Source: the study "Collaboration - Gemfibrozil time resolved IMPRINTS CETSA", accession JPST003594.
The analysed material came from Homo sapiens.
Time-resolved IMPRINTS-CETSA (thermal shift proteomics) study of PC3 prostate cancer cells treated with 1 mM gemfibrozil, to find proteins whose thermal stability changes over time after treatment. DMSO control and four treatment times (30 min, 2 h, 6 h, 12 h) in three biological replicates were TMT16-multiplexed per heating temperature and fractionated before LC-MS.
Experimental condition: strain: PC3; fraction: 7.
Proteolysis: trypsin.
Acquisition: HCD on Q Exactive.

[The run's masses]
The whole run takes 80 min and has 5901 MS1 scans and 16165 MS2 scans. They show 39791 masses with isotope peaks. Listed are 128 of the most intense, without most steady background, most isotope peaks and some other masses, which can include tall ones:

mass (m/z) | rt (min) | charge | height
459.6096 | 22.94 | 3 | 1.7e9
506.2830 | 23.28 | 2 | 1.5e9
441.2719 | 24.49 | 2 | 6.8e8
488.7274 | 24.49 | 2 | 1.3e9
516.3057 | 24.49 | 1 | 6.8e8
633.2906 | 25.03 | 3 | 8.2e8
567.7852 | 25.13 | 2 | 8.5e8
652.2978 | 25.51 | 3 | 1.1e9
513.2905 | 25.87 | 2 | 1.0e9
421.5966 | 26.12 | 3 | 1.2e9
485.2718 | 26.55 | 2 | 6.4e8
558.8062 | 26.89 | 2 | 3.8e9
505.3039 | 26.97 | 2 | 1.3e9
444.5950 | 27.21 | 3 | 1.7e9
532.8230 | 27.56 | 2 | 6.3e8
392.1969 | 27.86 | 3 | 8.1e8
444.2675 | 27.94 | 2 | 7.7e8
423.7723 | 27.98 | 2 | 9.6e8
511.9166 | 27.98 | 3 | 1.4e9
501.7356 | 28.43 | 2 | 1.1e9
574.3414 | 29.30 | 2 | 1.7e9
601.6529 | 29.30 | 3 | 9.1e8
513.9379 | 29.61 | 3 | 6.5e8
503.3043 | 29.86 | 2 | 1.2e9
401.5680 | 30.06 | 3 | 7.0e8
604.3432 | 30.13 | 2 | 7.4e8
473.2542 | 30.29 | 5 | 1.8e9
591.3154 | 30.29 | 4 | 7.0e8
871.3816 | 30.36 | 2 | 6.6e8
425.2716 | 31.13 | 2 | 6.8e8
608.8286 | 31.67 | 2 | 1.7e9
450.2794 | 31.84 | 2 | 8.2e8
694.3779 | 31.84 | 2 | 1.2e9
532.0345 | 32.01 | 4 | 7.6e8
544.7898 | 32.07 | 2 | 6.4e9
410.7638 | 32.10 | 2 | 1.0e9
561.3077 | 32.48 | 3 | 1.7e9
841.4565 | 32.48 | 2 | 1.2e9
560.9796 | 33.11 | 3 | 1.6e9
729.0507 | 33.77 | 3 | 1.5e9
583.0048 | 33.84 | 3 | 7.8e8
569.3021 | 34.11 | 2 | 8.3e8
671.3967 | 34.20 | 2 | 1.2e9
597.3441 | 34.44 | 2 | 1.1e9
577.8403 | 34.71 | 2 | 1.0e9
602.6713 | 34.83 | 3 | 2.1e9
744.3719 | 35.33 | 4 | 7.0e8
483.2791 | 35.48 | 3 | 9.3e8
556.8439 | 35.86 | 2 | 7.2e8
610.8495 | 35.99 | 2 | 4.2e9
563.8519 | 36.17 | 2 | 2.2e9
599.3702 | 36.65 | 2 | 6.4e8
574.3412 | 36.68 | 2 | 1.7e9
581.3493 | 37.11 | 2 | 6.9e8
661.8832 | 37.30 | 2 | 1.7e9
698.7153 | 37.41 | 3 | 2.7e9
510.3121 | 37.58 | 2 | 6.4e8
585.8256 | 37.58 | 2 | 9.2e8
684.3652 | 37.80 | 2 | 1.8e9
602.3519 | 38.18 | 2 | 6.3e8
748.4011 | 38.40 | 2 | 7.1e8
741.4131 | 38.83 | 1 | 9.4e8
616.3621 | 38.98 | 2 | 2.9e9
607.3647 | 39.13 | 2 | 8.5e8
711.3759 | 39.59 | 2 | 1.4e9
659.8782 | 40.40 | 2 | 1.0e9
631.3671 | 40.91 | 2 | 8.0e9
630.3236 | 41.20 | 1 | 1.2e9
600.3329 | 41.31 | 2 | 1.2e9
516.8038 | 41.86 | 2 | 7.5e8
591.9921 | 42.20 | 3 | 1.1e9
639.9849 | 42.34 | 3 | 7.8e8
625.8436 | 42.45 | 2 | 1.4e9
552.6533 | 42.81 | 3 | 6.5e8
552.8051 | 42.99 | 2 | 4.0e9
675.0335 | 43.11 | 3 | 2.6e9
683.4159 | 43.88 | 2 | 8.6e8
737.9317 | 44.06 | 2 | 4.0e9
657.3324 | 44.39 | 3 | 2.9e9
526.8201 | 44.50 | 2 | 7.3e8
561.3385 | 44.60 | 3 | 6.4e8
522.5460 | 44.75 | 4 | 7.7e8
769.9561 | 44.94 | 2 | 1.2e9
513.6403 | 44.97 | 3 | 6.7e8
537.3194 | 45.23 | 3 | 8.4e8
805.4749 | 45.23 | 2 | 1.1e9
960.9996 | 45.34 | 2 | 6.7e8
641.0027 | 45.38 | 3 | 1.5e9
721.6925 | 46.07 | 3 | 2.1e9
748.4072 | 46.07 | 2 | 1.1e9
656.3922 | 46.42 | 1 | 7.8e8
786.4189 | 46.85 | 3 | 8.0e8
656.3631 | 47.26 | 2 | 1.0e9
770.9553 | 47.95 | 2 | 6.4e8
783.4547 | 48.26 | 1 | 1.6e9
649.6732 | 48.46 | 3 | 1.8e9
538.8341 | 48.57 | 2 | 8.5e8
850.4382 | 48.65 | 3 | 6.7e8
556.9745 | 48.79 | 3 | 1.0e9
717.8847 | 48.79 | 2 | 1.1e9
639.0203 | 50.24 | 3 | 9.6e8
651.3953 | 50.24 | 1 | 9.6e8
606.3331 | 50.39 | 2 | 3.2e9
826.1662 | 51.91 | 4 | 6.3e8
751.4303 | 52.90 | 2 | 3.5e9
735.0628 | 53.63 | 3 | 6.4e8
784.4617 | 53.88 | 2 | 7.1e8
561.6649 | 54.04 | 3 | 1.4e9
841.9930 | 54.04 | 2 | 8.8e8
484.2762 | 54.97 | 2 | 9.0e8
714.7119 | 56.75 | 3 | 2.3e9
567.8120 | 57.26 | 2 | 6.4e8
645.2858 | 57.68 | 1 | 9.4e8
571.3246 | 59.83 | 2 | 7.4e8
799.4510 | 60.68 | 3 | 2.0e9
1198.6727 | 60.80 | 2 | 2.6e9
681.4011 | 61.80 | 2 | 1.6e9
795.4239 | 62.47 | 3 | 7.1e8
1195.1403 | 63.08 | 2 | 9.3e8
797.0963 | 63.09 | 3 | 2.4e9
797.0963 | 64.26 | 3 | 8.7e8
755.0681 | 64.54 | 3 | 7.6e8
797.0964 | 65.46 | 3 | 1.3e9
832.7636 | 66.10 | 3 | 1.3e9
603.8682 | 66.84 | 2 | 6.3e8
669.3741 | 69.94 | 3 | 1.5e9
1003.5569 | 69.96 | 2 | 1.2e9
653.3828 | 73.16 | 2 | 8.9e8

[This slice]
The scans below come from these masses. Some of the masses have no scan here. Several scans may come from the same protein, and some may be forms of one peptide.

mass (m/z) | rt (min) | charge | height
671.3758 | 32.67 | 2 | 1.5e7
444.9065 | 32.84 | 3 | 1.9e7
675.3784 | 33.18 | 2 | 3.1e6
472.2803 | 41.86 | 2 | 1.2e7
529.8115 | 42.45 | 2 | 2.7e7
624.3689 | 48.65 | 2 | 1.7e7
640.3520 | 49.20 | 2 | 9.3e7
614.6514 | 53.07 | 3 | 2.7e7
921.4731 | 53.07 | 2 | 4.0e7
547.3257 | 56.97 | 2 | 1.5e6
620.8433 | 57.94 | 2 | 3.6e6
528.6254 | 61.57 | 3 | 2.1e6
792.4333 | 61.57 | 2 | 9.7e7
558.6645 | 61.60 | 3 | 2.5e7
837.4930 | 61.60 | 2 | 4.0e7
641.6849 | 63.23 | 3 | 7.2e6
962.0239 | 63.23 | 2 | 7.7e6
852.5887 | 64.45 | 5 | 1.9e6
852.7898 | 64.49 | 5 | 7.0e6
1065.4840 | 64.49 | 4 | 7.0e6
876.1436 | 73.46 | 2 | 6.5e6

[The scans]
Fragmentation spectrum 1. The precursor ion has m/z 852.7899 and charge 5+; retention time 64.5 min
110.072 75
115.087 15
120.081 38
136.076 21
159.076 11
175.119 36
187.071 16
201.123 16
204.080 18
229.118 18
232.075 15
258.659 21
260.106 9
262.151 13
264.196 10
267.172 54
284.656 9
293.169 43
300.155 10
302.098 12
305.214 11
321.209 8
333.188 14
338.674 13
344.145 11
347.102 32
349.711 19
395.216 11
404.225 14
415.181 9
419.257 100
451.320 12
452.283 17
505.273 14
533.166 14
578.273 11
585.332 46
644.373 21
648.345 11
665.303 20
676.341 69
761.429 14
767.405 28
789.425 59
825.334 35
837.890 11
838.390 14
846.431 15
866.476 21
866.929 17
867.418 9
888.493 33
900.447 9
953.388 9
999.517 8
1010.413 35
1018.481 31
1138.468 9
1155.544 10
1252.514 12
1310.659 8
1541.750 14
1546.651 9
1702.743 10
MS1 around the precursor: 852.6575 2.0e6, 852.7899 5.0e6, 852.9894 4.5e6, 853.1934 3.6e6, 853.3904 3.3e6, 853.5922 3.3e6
Peptide: (+304.21)-NPC(+57.02)IVC(+57.02)ADADLDLAVEC(+57.02)AHQGVFFNQGQC(+57.02)C(+57.02)TAASR with an M+1 precursor, firm, 98%
From: Retinaldehyde dehydrogenase 3 (ALDH1A3, P47895)
Peak assignments: 175.119 -> y1+ +R; 262.151 -> y2+ +S; 333.188 -> y3+ +A; 404.225 -> y4+ +A; 505.273 -> y5+ +T; 665.303 -> y6+ +C(+57.02); 825.334 -> y7+ +C(+57.02); 953.388 -> y8+ +Q; 1010.413 -> y9+ +G; 1138.468 -> y10+ +Q; 1252.514 -> y11+ +N; 1546.651 -> y13+ +FF; 1702.743 -> y15+ +GV; 419.257 -> b1+ +(+304.21)-N; 676.341 -> b3+ +PC(+57.02); 789.425 -> b4+ +I; 888.493 -> b5+ +V; 648.345 -> a3+; 761.429 -> a4+; 159.076 -> int(AS); 187.071 -> int(AD); 201.123 -> int(DL-CO); 204.080 -> int(C(+57.02)A-CO); 229.118 -> int(DL); 232.075 -> int(C(+57.02)A); 260.106 -> int(VC(+57.02)); 300.155 -> int(ADL); 302.098 -> int(DAD); 344.145 -> int(DLD); 347.102 -> int(C(+57.02)AD); 415.181 -> int(DADL); 110.072 -> immonium H; 120.081 -> immonium F; 305.214 -> tag ion

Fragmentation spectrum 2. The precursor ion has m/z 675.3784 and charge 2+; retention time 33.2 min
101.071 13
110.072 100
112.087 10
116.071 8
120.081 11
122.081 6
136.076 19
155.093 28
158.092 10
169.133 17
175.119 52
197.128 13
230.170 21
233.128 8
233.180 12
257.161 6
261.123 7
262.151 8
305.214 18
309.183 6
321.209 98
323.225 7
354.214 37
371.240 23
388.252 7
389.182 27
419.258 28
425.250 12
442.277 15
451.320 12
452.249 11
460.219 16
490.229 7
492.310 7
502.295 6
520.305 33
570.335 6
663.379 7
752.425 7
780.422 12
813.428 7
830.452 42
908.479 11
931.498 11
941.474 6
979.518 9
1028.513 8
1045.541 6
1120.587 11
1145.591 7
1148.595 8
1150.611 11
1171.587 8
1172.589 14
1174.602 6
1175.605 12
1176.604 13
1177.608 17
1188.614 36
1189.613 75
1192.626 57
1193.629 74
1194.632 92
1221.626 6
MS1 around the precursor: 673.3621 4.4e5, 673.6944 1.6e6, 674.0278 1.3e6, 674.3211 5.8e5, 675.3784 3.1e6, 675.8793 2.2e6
Peptide: (+304.21)-NTPYQAPVR, firm, 99%
From: Nuclear pore complex protein Nup153 (NUP153, P49790)
Peak assignments: 175.119 -> y1+ +R; 371.240 -> y3+ +PV; 442.277 -> y4+ +A; 570.335 -> y5+ +Q; 830.452 -> y7+ +PY; 931.498 -> y8+ +T; 419.258 -> b1+ +(+304.21)-N; 520.305 -> b2+ +T; 780.422 -> b4+ +PY; 908.479 -> b5+ +Q; 979.518 -> b6+ +A; 158.092 -> y1-NH3+; 257.161 -> y2-NH3+; 354.214 -> y3-NH3+; 425.250 -> y4-NH3+; 813.428 -> y7-NH3+; 502.295 -> b2-H2O+; 492.310 -> a2+; 752.425 -> a4+; 389.182 -> int(PYQ); 460.219 -> int(PYQA); 490.229 -> int(TPYQ); 101.071 -> immonium Q; 112.087 -> immonium R-NH3; 136.076 -> immonium Y; 305.214 -> tag ion

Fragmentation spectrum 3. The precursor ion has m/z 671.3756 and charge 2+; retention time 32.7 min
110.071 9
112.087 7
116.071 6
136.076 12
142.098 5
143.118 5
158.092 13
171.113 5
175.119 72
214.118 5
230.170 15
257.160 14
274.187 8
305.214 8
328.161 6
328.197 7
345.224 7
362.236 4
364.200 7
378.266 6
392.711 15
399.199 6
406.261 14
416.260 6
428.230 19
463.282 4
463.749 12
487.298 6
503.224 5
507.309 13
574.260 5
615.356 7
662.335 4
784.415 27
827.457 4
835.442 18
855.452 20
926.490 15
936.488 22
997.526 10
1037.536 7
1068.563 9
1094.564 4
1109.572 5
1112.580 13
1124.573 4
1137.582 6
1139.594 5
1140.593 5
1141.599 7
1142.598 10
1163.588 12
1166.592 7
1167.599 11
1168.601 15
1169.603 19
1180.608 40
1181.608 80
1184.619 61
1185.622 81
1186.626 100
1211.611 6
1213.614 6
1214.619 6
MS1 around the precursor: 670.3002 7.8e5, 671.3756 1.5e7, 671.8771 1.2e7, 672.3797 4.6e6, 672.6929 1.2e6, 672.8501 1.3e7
Peptide: (+304.21)-TTYGGAAAAVR, firm, 99%
From: Nuclear pore complex protein Nup153 (NUP153, P49790)
Peak assignments: 175.119 -> y1+ +R; 274.187 -> y2+ +V; 345.224 -> y3+ +A; 416.260 -> y4+ +A; 487.298 -> y5+ +A; 615.356 -> y7+ +GA; 835.442 -> y9+ +YG; 936.488 -> y10+ +T; 406.261 -> b1+ +(+304.21)-T; 507.309 -> b2+ +T; 784.415 -> b5+ +YGG; 855.452 -> b6+ +A; 926.490 -> b7+ +A; 997.526 -> b8+ +A; 1068.563 -> b9+ +A; 158.092 -> y1-NH3+; 257.160 -> y2-NH3+; 328.197 -> y3-NH3+; 378.266 -> a1+; 827.457 -> a6+; 214.118 -> int(AAA); 112.087 -> immonium R-NH3; 136.076 -> immonium Y; 305.214 -> tag ion

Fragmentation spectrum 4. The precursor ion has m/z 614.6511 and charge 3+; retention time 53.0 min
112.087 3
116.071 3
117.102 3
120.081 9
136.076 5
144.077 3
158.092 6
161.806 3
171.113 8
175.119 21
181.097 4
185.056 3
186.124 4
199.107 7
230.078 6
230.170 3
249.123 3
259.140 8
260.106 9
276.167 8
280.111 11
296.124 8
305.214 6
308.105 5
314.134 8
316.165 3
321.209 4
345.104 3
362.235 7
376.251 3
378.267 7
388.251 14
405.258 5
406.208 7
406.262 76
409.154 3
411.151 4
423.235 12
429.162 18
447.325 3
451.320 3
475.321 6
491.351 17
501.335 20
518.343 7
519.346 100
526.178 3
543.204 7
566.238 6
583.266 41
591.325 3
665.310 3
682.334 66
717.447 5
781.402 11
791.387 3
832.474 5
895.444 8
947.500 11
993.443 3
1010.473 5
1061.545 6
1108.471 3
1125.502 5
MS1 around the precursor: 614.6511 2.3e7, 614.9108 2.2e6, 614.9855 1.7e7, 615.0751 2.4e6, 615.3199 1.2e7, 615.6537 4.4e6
Peptide: (+304.21)-TIPTDDNVVC(+57.02)FTR, firm, 99%
From: Retinaldehyde dehydrogenase 3 (ALDH1A3, P47895)
Peak assignments: 175.119 -> y1+ +R; 276.167 -> y2+ +T; 423.235 -> y3+ +F; 583.266 -> y4+ +C(+57.02); 682.334 -> y5+ +V; 781.402 -> y6+ +V; 895.444 -> y7+ +N; 1010.473 -> y8+ +D; 1125.502 -> y9+ +D; 406.262 -> b1+ +(+304.21)-T; 519.346 -> b2+ +I; 717.447 -> b4+ +PT; 832.474 -> b5+ +D; 947.500 -> b6+ +D; 1061.545 -> b7+ +N; 158.092 -> y1-NH3+; 259.140 -> y2-NH3+; 406.208 -> y3-NH3+; 566.238 -> y4-NH3+; 665.310 -> y5-NH3+; 993.443 -> y8-NH3+; 1108.471 -> y9-NH3+; 501.335 -> b2-H2O+; 378.267 -> a1+; 491.351 -> a2+; 171.113 -> int(PT-CO); 181.097 -> int(PT-H2O); 199.107 -> int(PT); 230.078 -> int(DN); 249.123 -> int(FT); 260.106 -> int(VC(+57.02)); 280.111 -> int(C(+57.02)F-CO); 296.124 -> int(PTD-H2O); 308.105 -> int(C(+57.02)F); 314.134 -> int(PTD); 345.104 -> int(DDN); 409.154 -> int(C(+57.02)FT); 429.162 -> int(PTDD); 543.204 -> int(PTDDN); 112.087 -> immonium R-NH3; 120.081 -> immonium F; 305.214 -> tag ion

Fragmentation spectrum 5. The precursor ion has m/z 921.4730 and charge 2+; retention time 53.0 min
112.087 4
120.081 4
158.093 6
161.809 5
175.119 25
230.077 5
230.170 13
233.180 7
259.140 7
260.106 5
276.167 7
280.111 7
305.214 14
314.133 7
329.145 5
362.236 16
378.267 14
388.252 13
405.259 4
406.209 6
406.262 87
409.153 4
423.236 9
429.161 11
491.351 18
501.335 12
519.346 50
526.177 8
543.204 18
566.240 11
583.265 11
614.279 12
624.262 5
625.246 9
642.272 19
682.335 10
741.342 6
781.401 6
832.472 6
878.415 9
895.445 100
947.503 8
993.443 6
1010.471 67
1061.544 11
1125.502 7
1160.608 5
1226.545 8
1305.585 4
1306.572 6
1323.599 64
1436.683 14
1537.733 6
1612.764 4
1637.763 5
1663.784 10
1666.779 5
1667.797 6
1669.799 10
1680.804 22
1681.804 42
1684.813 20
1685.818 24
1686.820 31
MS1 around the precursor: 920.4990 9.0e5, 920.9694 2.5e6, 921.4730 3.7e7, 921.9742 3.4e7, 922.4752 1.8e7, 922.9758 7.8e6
The same neutral mass as scan 4, in a different charge state and at about the same time. Recurring here: that scan's y2+, y3+, y4+, y5+, y6+, y7+, y8+ and y9+.
Peptide: (+304.21)-TIPTDDNVVC(+57.02)FTR, firm, 99%
From: Retinaldehyde dehydrogenase 3 (ALDH1A3, P47895)
Peak assignments: 175.119 -> y1+ +R; 276.167 -> y2+ +T; 423.236 -> y3+ +F; 583.265 -> y4+ +C(+57.02); 682.335 -> y5+ +V; 781.401 -> y6+ +V; 895.445 -> y7+ +N; 1010.471 -> y8+ +D; 1125.502 -> y9+ +D; 1226.545 -> y10+ +T; 1323.599 -> y11+ +P; 1436.683 -> y12+ +I; 406.262 -> b1+ +(+304.21)-T; 519.346 -> b2+ +I; 832.472 -> b5+ +PTD; 947.503 -> b6+ +D; 1061.544 -> b7+ +N; 1160.608 -> b8+ +V; 158.093 -> y1-NH3+; 259.140 -> y2-NH3+; 406.209 -> y3-NH3+; 566.240 -> y4-NH3+; 878.415 -> y7-NH3+; 993.443 -> y8-NH3+; 1305.585 -> y11-H2O+; 1306.572 -> y11-NH3+; 501.335 -> b2-H2O+; 378.267 -> a1+; 491.351 -> a2+; 230.077 -> int(DN); 260.106 -> int(VC(+57.02)); 314.133 -> int(PTD); 329.145 -> int(DNV); 409.153 -> int(C(+57.02)FT); 429.161 -> int(PTDD); 543.204 -> int(PTDDN); 642.272 -> int(PTDDNV); 112.087 -> immonium R-NH3; 120.081 -> immonium F; 305.214 -> tag ion

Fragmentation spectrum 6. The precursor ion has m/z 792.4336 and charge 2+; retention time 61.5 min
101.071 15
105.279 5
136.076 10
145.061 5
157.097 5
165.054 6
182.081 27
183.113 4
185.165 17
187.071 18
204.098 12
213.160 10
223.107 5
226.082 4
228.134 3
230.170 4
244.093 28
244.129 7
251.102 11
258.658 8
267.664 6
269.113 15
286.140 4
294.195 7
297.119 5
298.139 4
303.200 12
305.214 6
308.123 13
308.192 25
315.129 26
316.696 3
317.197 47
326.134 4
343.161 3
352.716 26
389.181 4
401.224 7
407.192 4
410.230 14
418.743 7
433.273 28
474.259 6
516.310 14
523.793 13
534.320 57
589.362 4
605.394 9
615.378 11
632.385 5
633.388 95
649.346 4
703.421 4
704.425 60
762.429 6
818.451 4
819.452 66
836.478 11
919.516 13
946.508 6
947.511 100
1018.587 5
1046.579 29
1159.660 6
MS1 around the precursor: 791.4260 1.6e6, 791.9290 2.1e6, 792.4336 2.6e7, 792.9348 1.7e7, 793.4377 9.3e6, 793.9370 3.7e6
Peptide: (+304.21)-QTVADQVLVGSY, firm, 99%
From: Eukaryotic translation initiation factor 6 (EIF6, P56537)
Peak assignments: 182.081 -> y1+ +Y; 269.113 -> y2+ +S; 326.134 -> y3+ +G; 433.273 -> b1+ +(+304.21)-Q; 534.320 -> b2+ +T; 633.388 -> b3+ +V; 704.425 -> b4+ +A; 819.452 -> b5+ +D; 947.511 -> b6+ +Q; 1046.579 -> b7+ +V; 1159.660 -> b8+ +L; 251.102 -> y2-H2O+; 308.123 -> y3-H2O+; 407.192 -> y4-H2O+; 516.310 -> b2-H2O+; 615.378 -> b3-H2O+; 605.394 -> a3+; 919.516 -> a6+; 1018.587 -> a7+; 145.061 -> int(GS); 157.097 -> int(VG); 185.165 -> int(VL-CO); 187.071 -> int(AD); 213.160 -> int(VL); 228.134 -> int(QV); 244.093 -> int(DQ); 244.129 -> int(VGS); 286.140 -> int(VAD); 315.129 -> int(ADQ); 343.161 -> int(DQV); 101.071 -> immonium Q; 136.076 -> immonium Y; 305.214 -> tag ion

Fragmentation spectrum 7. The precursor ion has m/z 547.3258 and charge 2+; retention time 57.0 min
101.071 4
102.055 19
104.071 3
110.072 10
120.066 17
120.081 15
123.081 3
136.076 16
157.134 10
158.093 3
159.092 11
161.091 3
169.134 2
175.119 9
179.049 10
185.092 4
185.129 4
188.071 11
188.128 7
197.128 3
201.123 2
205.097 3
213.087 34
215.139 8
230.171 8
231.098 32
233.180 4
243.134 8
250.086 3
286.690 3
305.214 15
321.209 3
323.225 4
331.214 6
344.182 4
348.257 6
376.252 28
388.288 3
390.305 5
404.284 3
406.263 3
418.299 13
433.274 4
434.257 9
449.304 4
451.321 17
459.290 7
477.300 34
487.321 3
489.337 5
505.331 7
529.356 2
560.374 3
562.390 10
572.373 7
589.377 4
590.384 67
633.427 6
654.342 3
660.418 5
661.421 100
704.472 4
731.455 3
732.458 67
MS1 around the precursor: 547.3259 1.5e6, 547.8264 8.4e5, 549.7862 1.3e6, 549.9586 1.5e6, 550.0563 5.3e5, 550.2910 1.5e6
Peptide: (+304.21)-ATLAALET, firm, 99%
From: Retinaldehyde dehydrogenase 3 (ALDH1A3, P47895)
Peak assignments: 120.066 -> y1+ +T; 376.252 -> b1+ +(+304.21)-A; 477.300 -> b2+ +T; 590.384 -> b3+ +L; 661.421 -> b4+ +A; 732.458 -> b5+ +A; 102.055 -> y1-H2O+; 231.098 -> y2-H2O+; 344.182 -> y3-H2O+; 459.290 -> b2-H2O+; 572.373 -> b3-H2O+; 348.257 -> a1+; 449.304 -> a2+; 562.390 -> a3+; 633.427 -> a4+; 157.134 -> int(LA-CO); 185.129 -> int(LA); 197.128 -> int(TL-H2O); 215.139 -> int(TL); 243.134 -> int(LE); 305.214 -> tag ion

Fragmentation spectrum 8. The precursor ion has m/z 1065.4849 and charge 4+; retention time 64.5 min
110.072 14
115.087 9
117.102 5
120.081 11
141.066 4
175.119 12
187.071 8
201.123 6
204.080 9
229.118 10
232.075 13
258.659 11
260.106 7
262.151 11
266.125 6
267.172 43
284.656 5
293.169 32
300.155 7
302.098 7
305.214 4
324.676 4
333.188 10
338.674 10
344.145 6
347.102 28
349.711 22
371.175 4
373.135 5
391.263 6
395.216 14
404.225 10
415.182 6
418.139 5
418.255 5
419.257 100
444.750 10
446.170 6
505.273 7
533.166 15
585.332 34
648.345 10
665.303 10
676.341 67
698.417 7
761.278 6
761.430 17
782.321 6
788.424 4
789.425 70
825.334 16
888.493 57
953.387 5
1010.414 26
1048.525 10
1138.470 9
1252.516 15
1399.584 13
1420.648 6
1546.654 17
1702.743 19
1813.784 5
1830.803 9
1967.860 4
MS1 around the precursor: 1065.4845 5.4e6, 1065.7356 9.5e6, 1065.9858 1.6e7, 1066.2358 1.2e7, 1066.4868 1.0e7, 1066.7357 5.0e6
Peptide: (+304.21)-NPC(+57.02)IVC(+57.02)ADADLDLAVEC(+57.02)AHQGVFFNQGQC(+57.02)C(+57.02)TAASR, firm, 99%
From: Retinaldehyde dehydrogenase 3 (ALDH1A3, P47895)
Peak assignments: 175.119 -> y1+ +R; 262.151 -> y2+ +S; 333.188 -> y3+ +A; 404.225 -> y4+ +A; 505.273 -> y5+ +T; 665.303 -> y6+ +C(+57.02); 825.334 -> y7+ +C(+57.02); 953.387 -> y8+ +Q; 1010.414 -> y9+ +G; 1138.470 -> y10+ +Q; 1252.516 -> y11+ +N; 1399.584 -> y12+ +F; 1546.654 -> y13+ +F; 1702.743 -> y15+ +GV; 1830.803 -> y16+ +Q; 1967.860 -> y17+ +H; 419.257 -> b1+ +(+304.21)-N; 676.341 -> b3+ +PC(+57.02); 789.425 -> b4+ +I; 888.493 -> b5+ +V; 1048.525 -> b6+ +C(+57.02); 1420.648 -> b10+; 1813.784 -> y16-NH3+; 391.263 -> a1+; 648.345 -> a3+; 761.430 -> a4+; 187.071 -> int(AD); 201.123 -> int(DL-CO); 204.080 -> int(C(+57.02)A-CO); 229.118 -> int(DL); 232.075 -> int(C(+57.02)A); 260.106 -> int(VC(+57.02)); 266.125 -> int(HQ); 300.155 -> int(ADL); 302.098 -> int(DAD); 344.145 -> int(DLD); 347.102 -> int(C(+57.02)AD); 371.175 -> int(PC(+57.02)I); 373.135 -> int(ADAD); 415.182 -> int(DADL); 418.139 -> int(C(+57.02)ADA); 446.170 -> int(VC(+57.02)AD); 110.072 -> immonium H; 120.081 -> immonium F; 305.214 -> tag ion

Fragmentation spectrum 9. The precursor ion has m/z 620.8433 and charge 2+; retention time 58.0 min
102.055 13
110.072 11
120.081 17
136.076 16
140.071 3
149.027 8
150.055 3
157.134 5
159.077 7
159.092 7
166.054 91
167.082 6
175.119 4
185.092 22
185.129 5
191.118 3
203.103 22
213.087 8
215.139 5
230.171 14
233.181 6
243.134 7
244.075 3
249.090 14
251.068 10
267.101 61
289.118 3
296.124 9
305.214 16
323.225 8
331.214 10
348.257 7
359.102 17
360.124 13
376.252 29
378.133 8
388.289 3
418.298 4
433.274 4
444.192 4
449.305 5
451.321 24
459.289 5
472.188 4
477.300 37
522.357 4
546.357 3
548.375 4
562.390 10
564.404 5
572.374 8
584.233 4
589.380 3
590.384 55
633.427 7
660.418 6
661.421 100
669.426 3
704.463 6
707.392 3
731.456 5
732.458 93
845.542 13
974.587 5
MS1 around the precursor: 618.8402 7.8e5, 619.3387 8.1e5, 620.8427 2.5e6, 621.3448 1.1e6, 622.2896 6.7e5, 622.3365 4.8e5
Against scan 7, the neutral mass is about 147.04 Da heavier. Recurring here: that scan's b1+, b2+, b3+, b4+ and b5+. Moved by the same mass: scan 7's y1+ to 267.101 (y2+ here).
Peptide: (+304.21)-ATLAALETM(+15.99), firm, 99%
From: Retinaldehyde dehydrogenase 3 (ALDH1A3, P47895)
Peak assignments: 166.054 -> y1+ +M(+15.99); 267.101 -> y2+ +T; 376.252 -> b1+ +(+304.21)-A; 477.300 -> b2+ +T; 590.384 -> b3+ +L; 661.421 -> b4+ +A; 732.458 -> b5+ +A; 845.542 -> b6+ +L; 974.587 -> b7+ +E; 203.103 -> y2-CH4SO+; 249.090 -> y2-H2O+; 378.133 -> y3-H2O+; 459.289 -> b2-H2O+; 572.374 -> b3-H2O+; 348.257 -> a1+; 449.305 -> a2+; 562.390 -> a3+; 633.427 -> a4+; 704.463 -> a5+; 157.134 -> int(LA-CO); 185.129 -> int(LA); 215.139 -> int(TL); 243.134 -> int(LE); 102.055 -> immonium E; 305.214 -> tag ion

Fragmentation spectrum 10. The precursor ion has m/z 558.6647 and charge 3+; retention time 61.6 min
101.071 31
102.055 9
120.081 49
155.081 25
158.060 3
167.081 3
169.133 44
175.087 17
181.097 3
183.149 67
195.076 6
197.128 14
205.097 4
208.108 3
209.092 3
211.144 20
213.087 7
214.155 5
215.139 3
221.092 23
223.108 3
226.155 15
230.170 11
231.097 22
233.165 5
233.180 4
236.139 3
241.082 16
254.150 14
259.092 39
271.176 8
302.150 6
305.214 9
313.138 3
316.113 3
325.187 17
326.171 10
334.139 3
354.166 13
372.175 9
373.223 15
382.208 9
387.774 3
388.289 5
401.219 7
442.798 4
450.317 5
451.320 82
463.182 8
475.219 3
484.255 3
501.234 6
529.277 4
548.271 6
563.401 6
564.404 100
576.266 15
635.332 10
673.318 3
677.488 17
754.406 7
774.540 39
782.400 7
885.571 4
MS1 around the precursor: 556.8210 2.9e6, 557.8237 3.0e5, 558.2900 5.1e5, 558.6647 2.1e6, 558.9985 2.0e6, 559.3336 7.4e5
Peptide: EEIFGPVQPILK(+304.21), firm, 99%
From: Retinaldehyde dehydrogenase 3 (ALDH1A3, P47895)
Peak assignments: 451.320 -> y1+ +K(+304.21); 564.404 -> y2+ +L; 677.488 -> y3+ +I; 774.540 -> y4+ +P; 387.774 -> y4++; 259.092 -> b2+ +EE; 372.175 -> b3+ +I; 576.266 -> b5+ +FG; 673.318 -> b6+ +P; 885.571 -> y5-NH3+; 241.082 -> b2-H2O+; 354.166 -> b3-H2O+; 501.234 -> b4-H2O+; 102.055 -> a1+; 231.097 -> a2+; 548.271 -> a5+; 155.081 -> int(GP); 169.133 -> int(PV-CO); 183.149 -> int(PI-CO); 197.128 -> int(PV); 205.097 -> int(FG); 211.144 -> int(PI); 254.150 -> int(GPV); 302.150 -> int(FGP); 325.187 -> int(PVQ); 382.208 -> int(GPVQ); 401.219 -> int(FGPV); 101.071 -> immonium Q; 120.081 -> immonium F; 305.214 -> tag ion

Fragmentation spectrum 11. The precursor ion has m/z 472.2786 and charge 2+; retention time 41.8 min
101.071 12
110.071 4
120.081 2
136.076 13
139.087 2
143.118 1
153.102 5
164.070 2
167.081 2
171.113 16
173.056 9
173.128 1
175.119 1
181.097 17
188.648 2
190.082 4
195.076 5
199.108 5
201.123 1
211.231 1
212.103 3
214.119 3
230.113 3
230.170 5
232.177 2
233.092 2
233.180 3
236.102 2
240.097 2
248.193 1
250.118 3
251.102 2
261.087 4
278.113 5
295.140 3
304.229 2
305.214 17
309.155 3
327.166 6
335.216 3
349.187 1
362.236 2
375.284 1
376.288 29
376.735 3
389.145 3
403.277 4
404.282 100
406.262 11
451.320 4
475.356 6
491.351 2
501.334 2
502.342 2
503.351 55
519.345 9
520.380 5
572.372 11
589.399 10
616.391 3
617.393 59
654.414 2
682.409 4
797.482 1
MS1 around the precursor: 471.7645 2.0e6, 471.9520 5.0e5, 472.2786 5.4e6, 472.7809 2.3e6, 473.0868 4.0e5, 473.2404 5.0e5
Peptide: (+304.21)-LGAAPNP, fair, 70%
From: Isoform 2 of Serine/threonine-protein kinase WNK4 (WNK4, Q96J92-2), if the peptide is right
Peak assignments: 230.113 -> y2+ +NP; 327.166 -> y3+ +P; 617.393 -> b4+; 212.103 -> y2-H2O+; 309.155 -> y3-H2O+; 589.399 -> a4+; 305.214 -> tag ion

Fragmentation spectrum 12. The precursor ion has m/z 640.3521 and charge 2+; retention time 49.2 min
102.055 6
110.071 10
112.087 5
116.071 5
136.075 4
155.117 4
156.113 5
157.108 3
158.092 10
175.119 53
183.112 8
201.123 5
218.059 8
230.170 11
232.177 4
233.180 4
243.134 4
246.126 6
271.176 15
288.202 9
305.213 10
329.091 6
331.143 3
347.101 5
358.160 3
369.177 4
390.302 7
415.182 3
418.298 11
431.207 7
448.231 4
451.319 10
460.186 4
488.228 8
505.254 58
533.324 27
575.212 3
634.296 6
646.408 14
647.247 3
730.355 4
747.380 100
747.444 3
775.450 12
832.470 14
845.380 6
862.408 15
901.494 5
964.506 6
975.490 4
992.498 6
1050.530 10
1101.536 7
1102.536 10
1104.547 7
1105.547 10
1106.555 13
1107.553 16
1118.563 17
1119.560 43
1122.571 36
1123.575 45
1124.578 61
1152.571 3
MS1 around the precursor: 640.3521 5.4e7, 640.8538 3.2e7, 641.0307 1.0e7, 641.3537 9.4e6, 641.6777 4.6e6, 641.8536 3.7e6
Peptide: (+304.21)-IDLEGC(+57.02)IR, firm, 99%
From: Retinaldehyde dehydrogenase 3 (ALDH1A3, P47895)
Peak assignments: 175.119 -> y1+ +R; 288.202 -> y2+ +I; 448.231 -> y3+ +C(+57.02); 505.254 -> y4+ +G; 634.296 -> y5+ +E; 747.380 -> y6+ +L; 862.408 -> y7+ +D; 418.298 -> b1+ +(+304.21)-I; 533.324 -> b2+ +D; 646.408 -> b3+ +L; 775.450 -> b4+ +E; 832.470 -> b5+ +G; 992.498 -> b6+ +C(+57.02); 157.108 -> y1-H2O+; 158.092 -> y1-NH3+; 271.176 -> y2-NH3+; 431.207 -> y3-NH3+; 488.228 -> y4-NH3+; 730.355 -> y6-NH3+; 845.380 -> y7-NH3+; 390.302 -> a1+; 964.506 -> a6+; 218.059 -> int(GC(+57.02)); 243.134 -> int(LE); 329.091 -> int(EGC(+57.02)-H2O); 331.143 -> int(GC(+57.02)I); 347.101 -> int(EGC(+57.02)); 358.160 -> int(DLE); 415.182 -> int(DLEG); 460.186 -> int(LEGC(+57.02)); 102.055 -> immonium E; 112.087 -> immonium R-NH3; 305.213 -> tag ion

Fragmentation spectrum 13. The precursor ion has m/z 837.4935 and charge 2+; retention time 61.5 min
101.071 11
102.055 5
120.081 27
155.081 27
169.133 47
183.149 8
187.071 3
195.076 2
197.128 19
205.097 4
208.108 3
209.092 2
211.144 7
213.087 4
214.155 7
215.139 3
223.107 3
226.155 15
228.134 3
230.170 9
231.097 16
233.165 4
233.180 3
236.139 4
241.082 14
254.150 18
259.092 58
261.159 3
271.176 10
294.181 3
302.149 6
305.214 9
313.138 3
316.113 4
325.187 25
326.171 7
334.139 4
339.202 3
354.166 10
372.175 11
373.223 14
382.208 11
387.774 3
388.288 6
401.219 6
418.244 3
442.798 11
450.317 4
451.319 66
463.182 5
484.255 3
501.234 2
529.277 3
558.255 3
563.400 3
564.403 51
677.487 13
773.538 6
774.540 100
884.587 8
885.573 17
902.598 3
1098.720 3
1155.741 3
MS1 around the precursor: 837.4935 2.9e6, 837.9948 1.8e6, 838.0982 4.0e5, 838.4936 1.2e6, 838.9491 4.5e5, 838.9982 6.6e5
Same neutral mass as scan 10, at another charge and at about the same time. Recurring here: scan 10's b2+, b3+, y1+, y2+, y3+ and y4+.
Peptide: EEIFGPVQPILK(+304.21), firm, 99%
From: Retinaldehyde dehydrogenase 3 (ALDH1A3, P47895)
Peak assignments: 451.319 -> y1+ +K(+304.21); 564.403 -> y2+ +L; 677.487 -> y3+ +I; 774.540 -> y4+ +P; 902.598 -> y5+ +Q; 1098.720 -> y7+ +PV; 1155.741 -> y8+ +G; 259.092 -> b2+ +EE; 372.175 -> b3+ +I; 885.573 -> y5-NH3+; 241.082 -> b2-H2O+; 354.166 -> b3-H2O+; 501.234 -> b4-H2O+; 558.255 -> b5-H2O+; 102.055 -> a1+; 231.097 -> a2+; 155.081 -> int(GP); 169.133 -> int(PV-CO); 183.149 -> int(PI-CO); 197.128 -> int(PV); 205.097 -> int(FG); 211.144 -> int(PI); 228.134 -> int(VQ); 233.165 -> int(IF-CO); 254.150 -> int(GPV); 261.159 -> int(IF); 302.149 -> int(FGP); 325.187 -> int(PVQ); 339.202 -> int(QPI); 382.208 -> int(GPVQ); 401.219 -> int(FGPV); 101.071 -> immonium Q; 120.081 -> immonium F; 305.214 -> tag ion

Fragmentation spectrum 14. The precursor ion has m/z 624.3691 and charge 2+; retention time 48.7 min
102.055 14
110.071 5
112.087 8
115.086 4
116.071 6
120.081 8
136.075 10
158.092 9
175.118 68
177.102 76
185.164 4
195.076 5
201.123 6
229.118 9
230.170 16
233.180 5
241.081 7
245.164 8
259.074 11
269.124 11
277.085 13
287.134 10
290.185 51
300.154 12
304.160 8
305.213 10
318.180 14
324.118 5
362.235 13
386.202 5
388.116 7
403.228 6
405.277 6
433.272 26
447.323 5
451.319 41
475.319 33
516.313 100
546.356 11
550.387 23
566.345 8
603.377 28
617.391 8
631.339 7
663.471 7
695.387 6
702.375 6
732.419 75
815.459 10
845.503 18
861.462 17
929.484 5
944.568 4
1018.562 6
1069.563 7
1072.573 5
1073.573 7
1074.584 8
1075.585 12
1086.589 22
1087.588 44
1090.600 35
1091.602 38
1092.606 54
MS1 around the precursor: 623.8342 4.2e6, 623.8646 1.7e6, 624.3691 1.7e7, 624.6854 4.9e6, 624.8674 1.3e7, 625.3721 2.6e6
Peptide: (+304.21)-QLADLVER, firm, 99%
From: Retinaldehyde dehydrogenase 3 (ALDH1A3, P47895)
Peak assignments: 175.118 -> y1+ +R; 304.160 -> y2+ +E; 403.228 -> y3+ +V; 516.313 -> y4+ +L; 631.339 -> y5+ +D; 702.375 -> y6+ +A; 815.459 -> y7+ +L; 433.272 -> b1+ +(+304.21)-Q; 546.356 -> b2+ +L; 617.391 -> b3+ +A; 732.419 -> b4+ +D; 845.503 -> b5+ +L; 944.568 -> b6+ +V; 158.092 -> y1-NH3+; 287.134 -> y2-NH3+; 386.202 -> y3-NH3+; 405.277 -> a1+; 300.154 -> int(LAD); 102.055 -> immonium E; 112.087 -> immonium R-NH3; 305.213 -> tag ion

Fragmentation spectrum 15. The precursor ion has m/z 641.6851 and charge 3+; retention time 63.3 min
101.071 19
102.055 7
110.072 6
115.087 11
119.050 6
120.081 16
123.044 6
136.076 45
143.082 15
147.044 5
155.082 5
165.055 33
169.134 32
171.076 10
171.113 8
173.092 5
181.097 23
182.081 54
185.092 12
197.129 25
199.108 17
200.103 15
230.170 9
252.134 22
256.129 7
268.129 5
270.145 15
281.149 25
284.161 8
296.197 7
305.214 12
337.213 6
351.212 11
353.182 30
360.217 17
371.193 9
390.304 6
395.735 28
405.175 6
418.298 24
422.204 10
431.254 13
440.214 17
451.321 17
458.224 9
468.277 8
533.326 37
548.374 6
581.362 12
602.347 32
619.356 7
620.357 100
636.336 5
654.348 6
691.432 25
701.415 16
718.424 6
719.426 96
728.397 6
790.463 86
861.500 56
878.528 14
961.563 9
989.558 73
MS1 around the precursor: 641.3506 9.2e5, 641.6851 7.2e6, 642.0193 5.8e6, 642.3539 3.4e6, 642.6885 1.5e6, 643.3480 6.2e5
Peptide: (+304.21)-IDSVAAQPTATSPVVY, firm, 99%
From: Nuclear pore complex protein Nup153 (NUP153, P49790)
Peak assignments: 182.081 -> y1+ +Y; 281.149 -> y2+ +V; 418.298 -> b1+ +(+304.21)-I; 533.326 -> b2+ +D; 620.357 -> b3+ +S; 719.426 -> b4+ +V; 790.463 -> b5+ +A; 861.500 -> b6+ +A; 989.558 -> b7+ +Q; 602.347 -> b3-H2O+; 701.415 -> b4-H2O+; 390.304 -> a1+; 691.432 -> a4+; 961.563 -> a7+; 115.087 -> int(AA-CO); 143.082 -> int(AA); 155.082 -> int(TA-H2O); 169.134 -> int(PV-CO); 171.113 -> int(VA); 173.092 -> int(TA); 181.097 -> int(PT-H2O); 185.092 -> int(SP); 197.129 -> int(PV); 199.108 -> int(PT); 200.103 -> int(AQ); 252.134 -> int(PTA-H2O); 270.145 -> int(PTA); 284.161 -> int(SPV); 296.197 -> int(PVV); 371.193 -> int(PTAT); 458.224 -> int(PTATS); 101.071 -> immonium Q; 136.076 -> immonium Y; 305.214 -> tag ion

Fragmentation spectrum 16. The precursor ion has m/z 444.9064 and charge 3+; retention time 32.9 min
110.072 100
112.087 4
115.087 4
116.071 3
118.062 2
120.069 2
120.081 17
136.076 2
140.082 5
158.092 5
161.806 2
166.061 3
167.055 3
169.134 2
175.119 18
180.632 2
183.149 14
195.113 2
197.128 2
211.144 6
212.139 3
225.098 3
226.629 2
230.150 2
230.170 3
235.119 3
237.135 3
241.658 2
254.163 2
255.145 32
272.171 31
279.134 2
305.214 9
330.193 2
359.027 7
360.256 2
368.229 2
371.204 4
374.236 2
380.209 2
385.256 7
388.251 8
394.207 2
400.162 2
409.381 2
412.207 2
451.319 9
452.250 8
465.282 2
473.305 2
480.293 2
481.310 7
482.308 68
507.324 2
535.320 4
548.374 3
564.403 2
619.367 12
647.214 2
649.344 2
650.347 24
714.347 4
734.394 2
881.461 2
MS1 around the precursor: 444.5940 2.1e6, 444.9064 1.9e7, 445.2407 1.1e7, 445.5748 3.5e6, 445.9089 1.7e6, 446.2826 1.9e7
Peptide: (+304.21)-M(+15.99)FDHPIPR, firm, 99%
From: Ubiquitin recognition factor in ER-associated degradation protein 1 (UFD1, Q92890)
Peak assignments: 175.119 -> y1+ +R; 272.171 -> y2+ +P; 385.256 -> y3+ +I; 482.308 -> y4+ +P; 241.658 -> y4++; 619.367 -> y5+ +H; 734.394 -> y6+ +D; 881.461 -> y7+ +F; 452.250 -> b1+ +(+304.21)-M(+15.99); 714.347 -> b3+ +FD; 158.092 -> y1-NH3+; 254.163 -> y2-H2O+; 255.145 -> y2-NH3+; 368.229 -> y3-NH3+; 465.282 -> y4-NH3+; 535.320 -> b2-CH4SO+; 650.347 -> b3-CH4SO+; 183.149 -> int(PI-CO); 211.144 -> int(PI); 235.119 -> int(HP); 400.162 -> int(FDH); 110.072 -> immonium H; 112.087 -> immonium R-NH3; 120.081 -> immonium F; 305.214 -> tag ion

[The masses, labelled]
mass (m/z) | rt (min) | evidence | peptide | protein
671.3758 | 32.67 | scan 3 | (+304.21)-TTYGGAAAAVR | NUP153
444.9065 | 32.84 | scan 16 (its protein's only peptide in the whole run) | (+304.21)-M(+15.99)FDHPIPR | UFD1 (rests on one peptide)
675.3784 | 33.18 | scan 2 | (+304.21)-NTPYQAPVR | NUP153
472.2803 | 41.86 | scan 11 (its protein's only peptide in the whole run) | (+304.21)-LGAAPNP (uncertain) | WNK4, if the peptide is right (rests on one peptide)
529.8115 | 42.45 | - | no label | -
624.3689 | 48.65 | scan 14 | (+304.21)-QLADLVER | ALDH1A3
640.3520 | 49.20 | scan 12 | (+304.21)-IDLEGC(+57.02)IR | ALDH1A3
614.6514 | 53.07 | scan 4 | (+304.21)-TIPTDDNVVC(+57.02)FTR | ALDH1A3
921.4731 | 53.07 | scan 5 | (+304.21)-TIPTDDNVVC(+57.02)FTR | ALDH1A3
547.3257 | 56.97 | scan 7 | (+304.21)-ATLAALET | ALDH1A3
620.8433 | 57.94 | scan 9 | (+304.21)-ATLAALETM(+15.99) | ALDH1A3
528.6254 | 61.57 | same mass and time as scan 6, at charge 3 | (+304.21)-QTVADQVLVGSY | EIF6
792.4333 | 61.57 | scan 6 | (+304.21)-QTVADQVLVGSY | EIF6
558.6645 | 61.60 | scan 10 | EEIFGPVQPILK(+304.21) | ALDH1A3
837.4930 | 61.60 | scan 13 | EEIFGPVQPILK(+304.21) | ALDH1A3
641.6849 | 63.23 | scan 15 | (+304.21)-IDSVAAQPTATSPVVY | NUP153
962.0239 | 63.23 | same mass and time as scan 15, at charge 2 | (+304.21)-IDSVAAQPTATSPVVY | NUP153
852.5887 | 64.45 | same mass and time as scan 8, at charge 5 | (+304.21)-NPC(+57.02)IVC(+57.02)ADADLDLAVEC(+57.02)AHQGVFFNQGQC(+57.02)C(+57.02)TAASR | ALDH1A3
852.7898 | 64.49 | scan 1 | (+304.21)-NPC(+57.02)IVC(+57.02)ADADLDLAVEC(+57.02)AHQGVFFNQGQC(+57.02)C(+57.02)TAASR with an M+1 precursor | ALDH1A3
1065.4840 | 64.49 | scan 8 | (+304.21)-NPC(+57.02)IVC(+57.02)ADADLDLAVEC(+57.02)AHQGVFFNQGQC(+57.02)C(+57.02)TAASR | ALDH1A3
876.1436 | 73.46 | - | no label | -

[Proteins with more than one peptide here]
- Scans 1, 4, 5, 7, 8, 9, 10, 12, 13 and 14: 7 peptides of Retinaldehyde dehydrogenase 3 (ALDH1A3, P47895). These scans cover residues 102-109, 112-120, 132-139, 155-167, 285-319 and 410-421 of its 512 residues.
- Scans 2, 3 and 15: 3 peptides of Nuclear pore complex protein Nup153 (NUP153, P49790). These scans cover residues 264-274, 280-288 and 622-637 of its 1475 residues.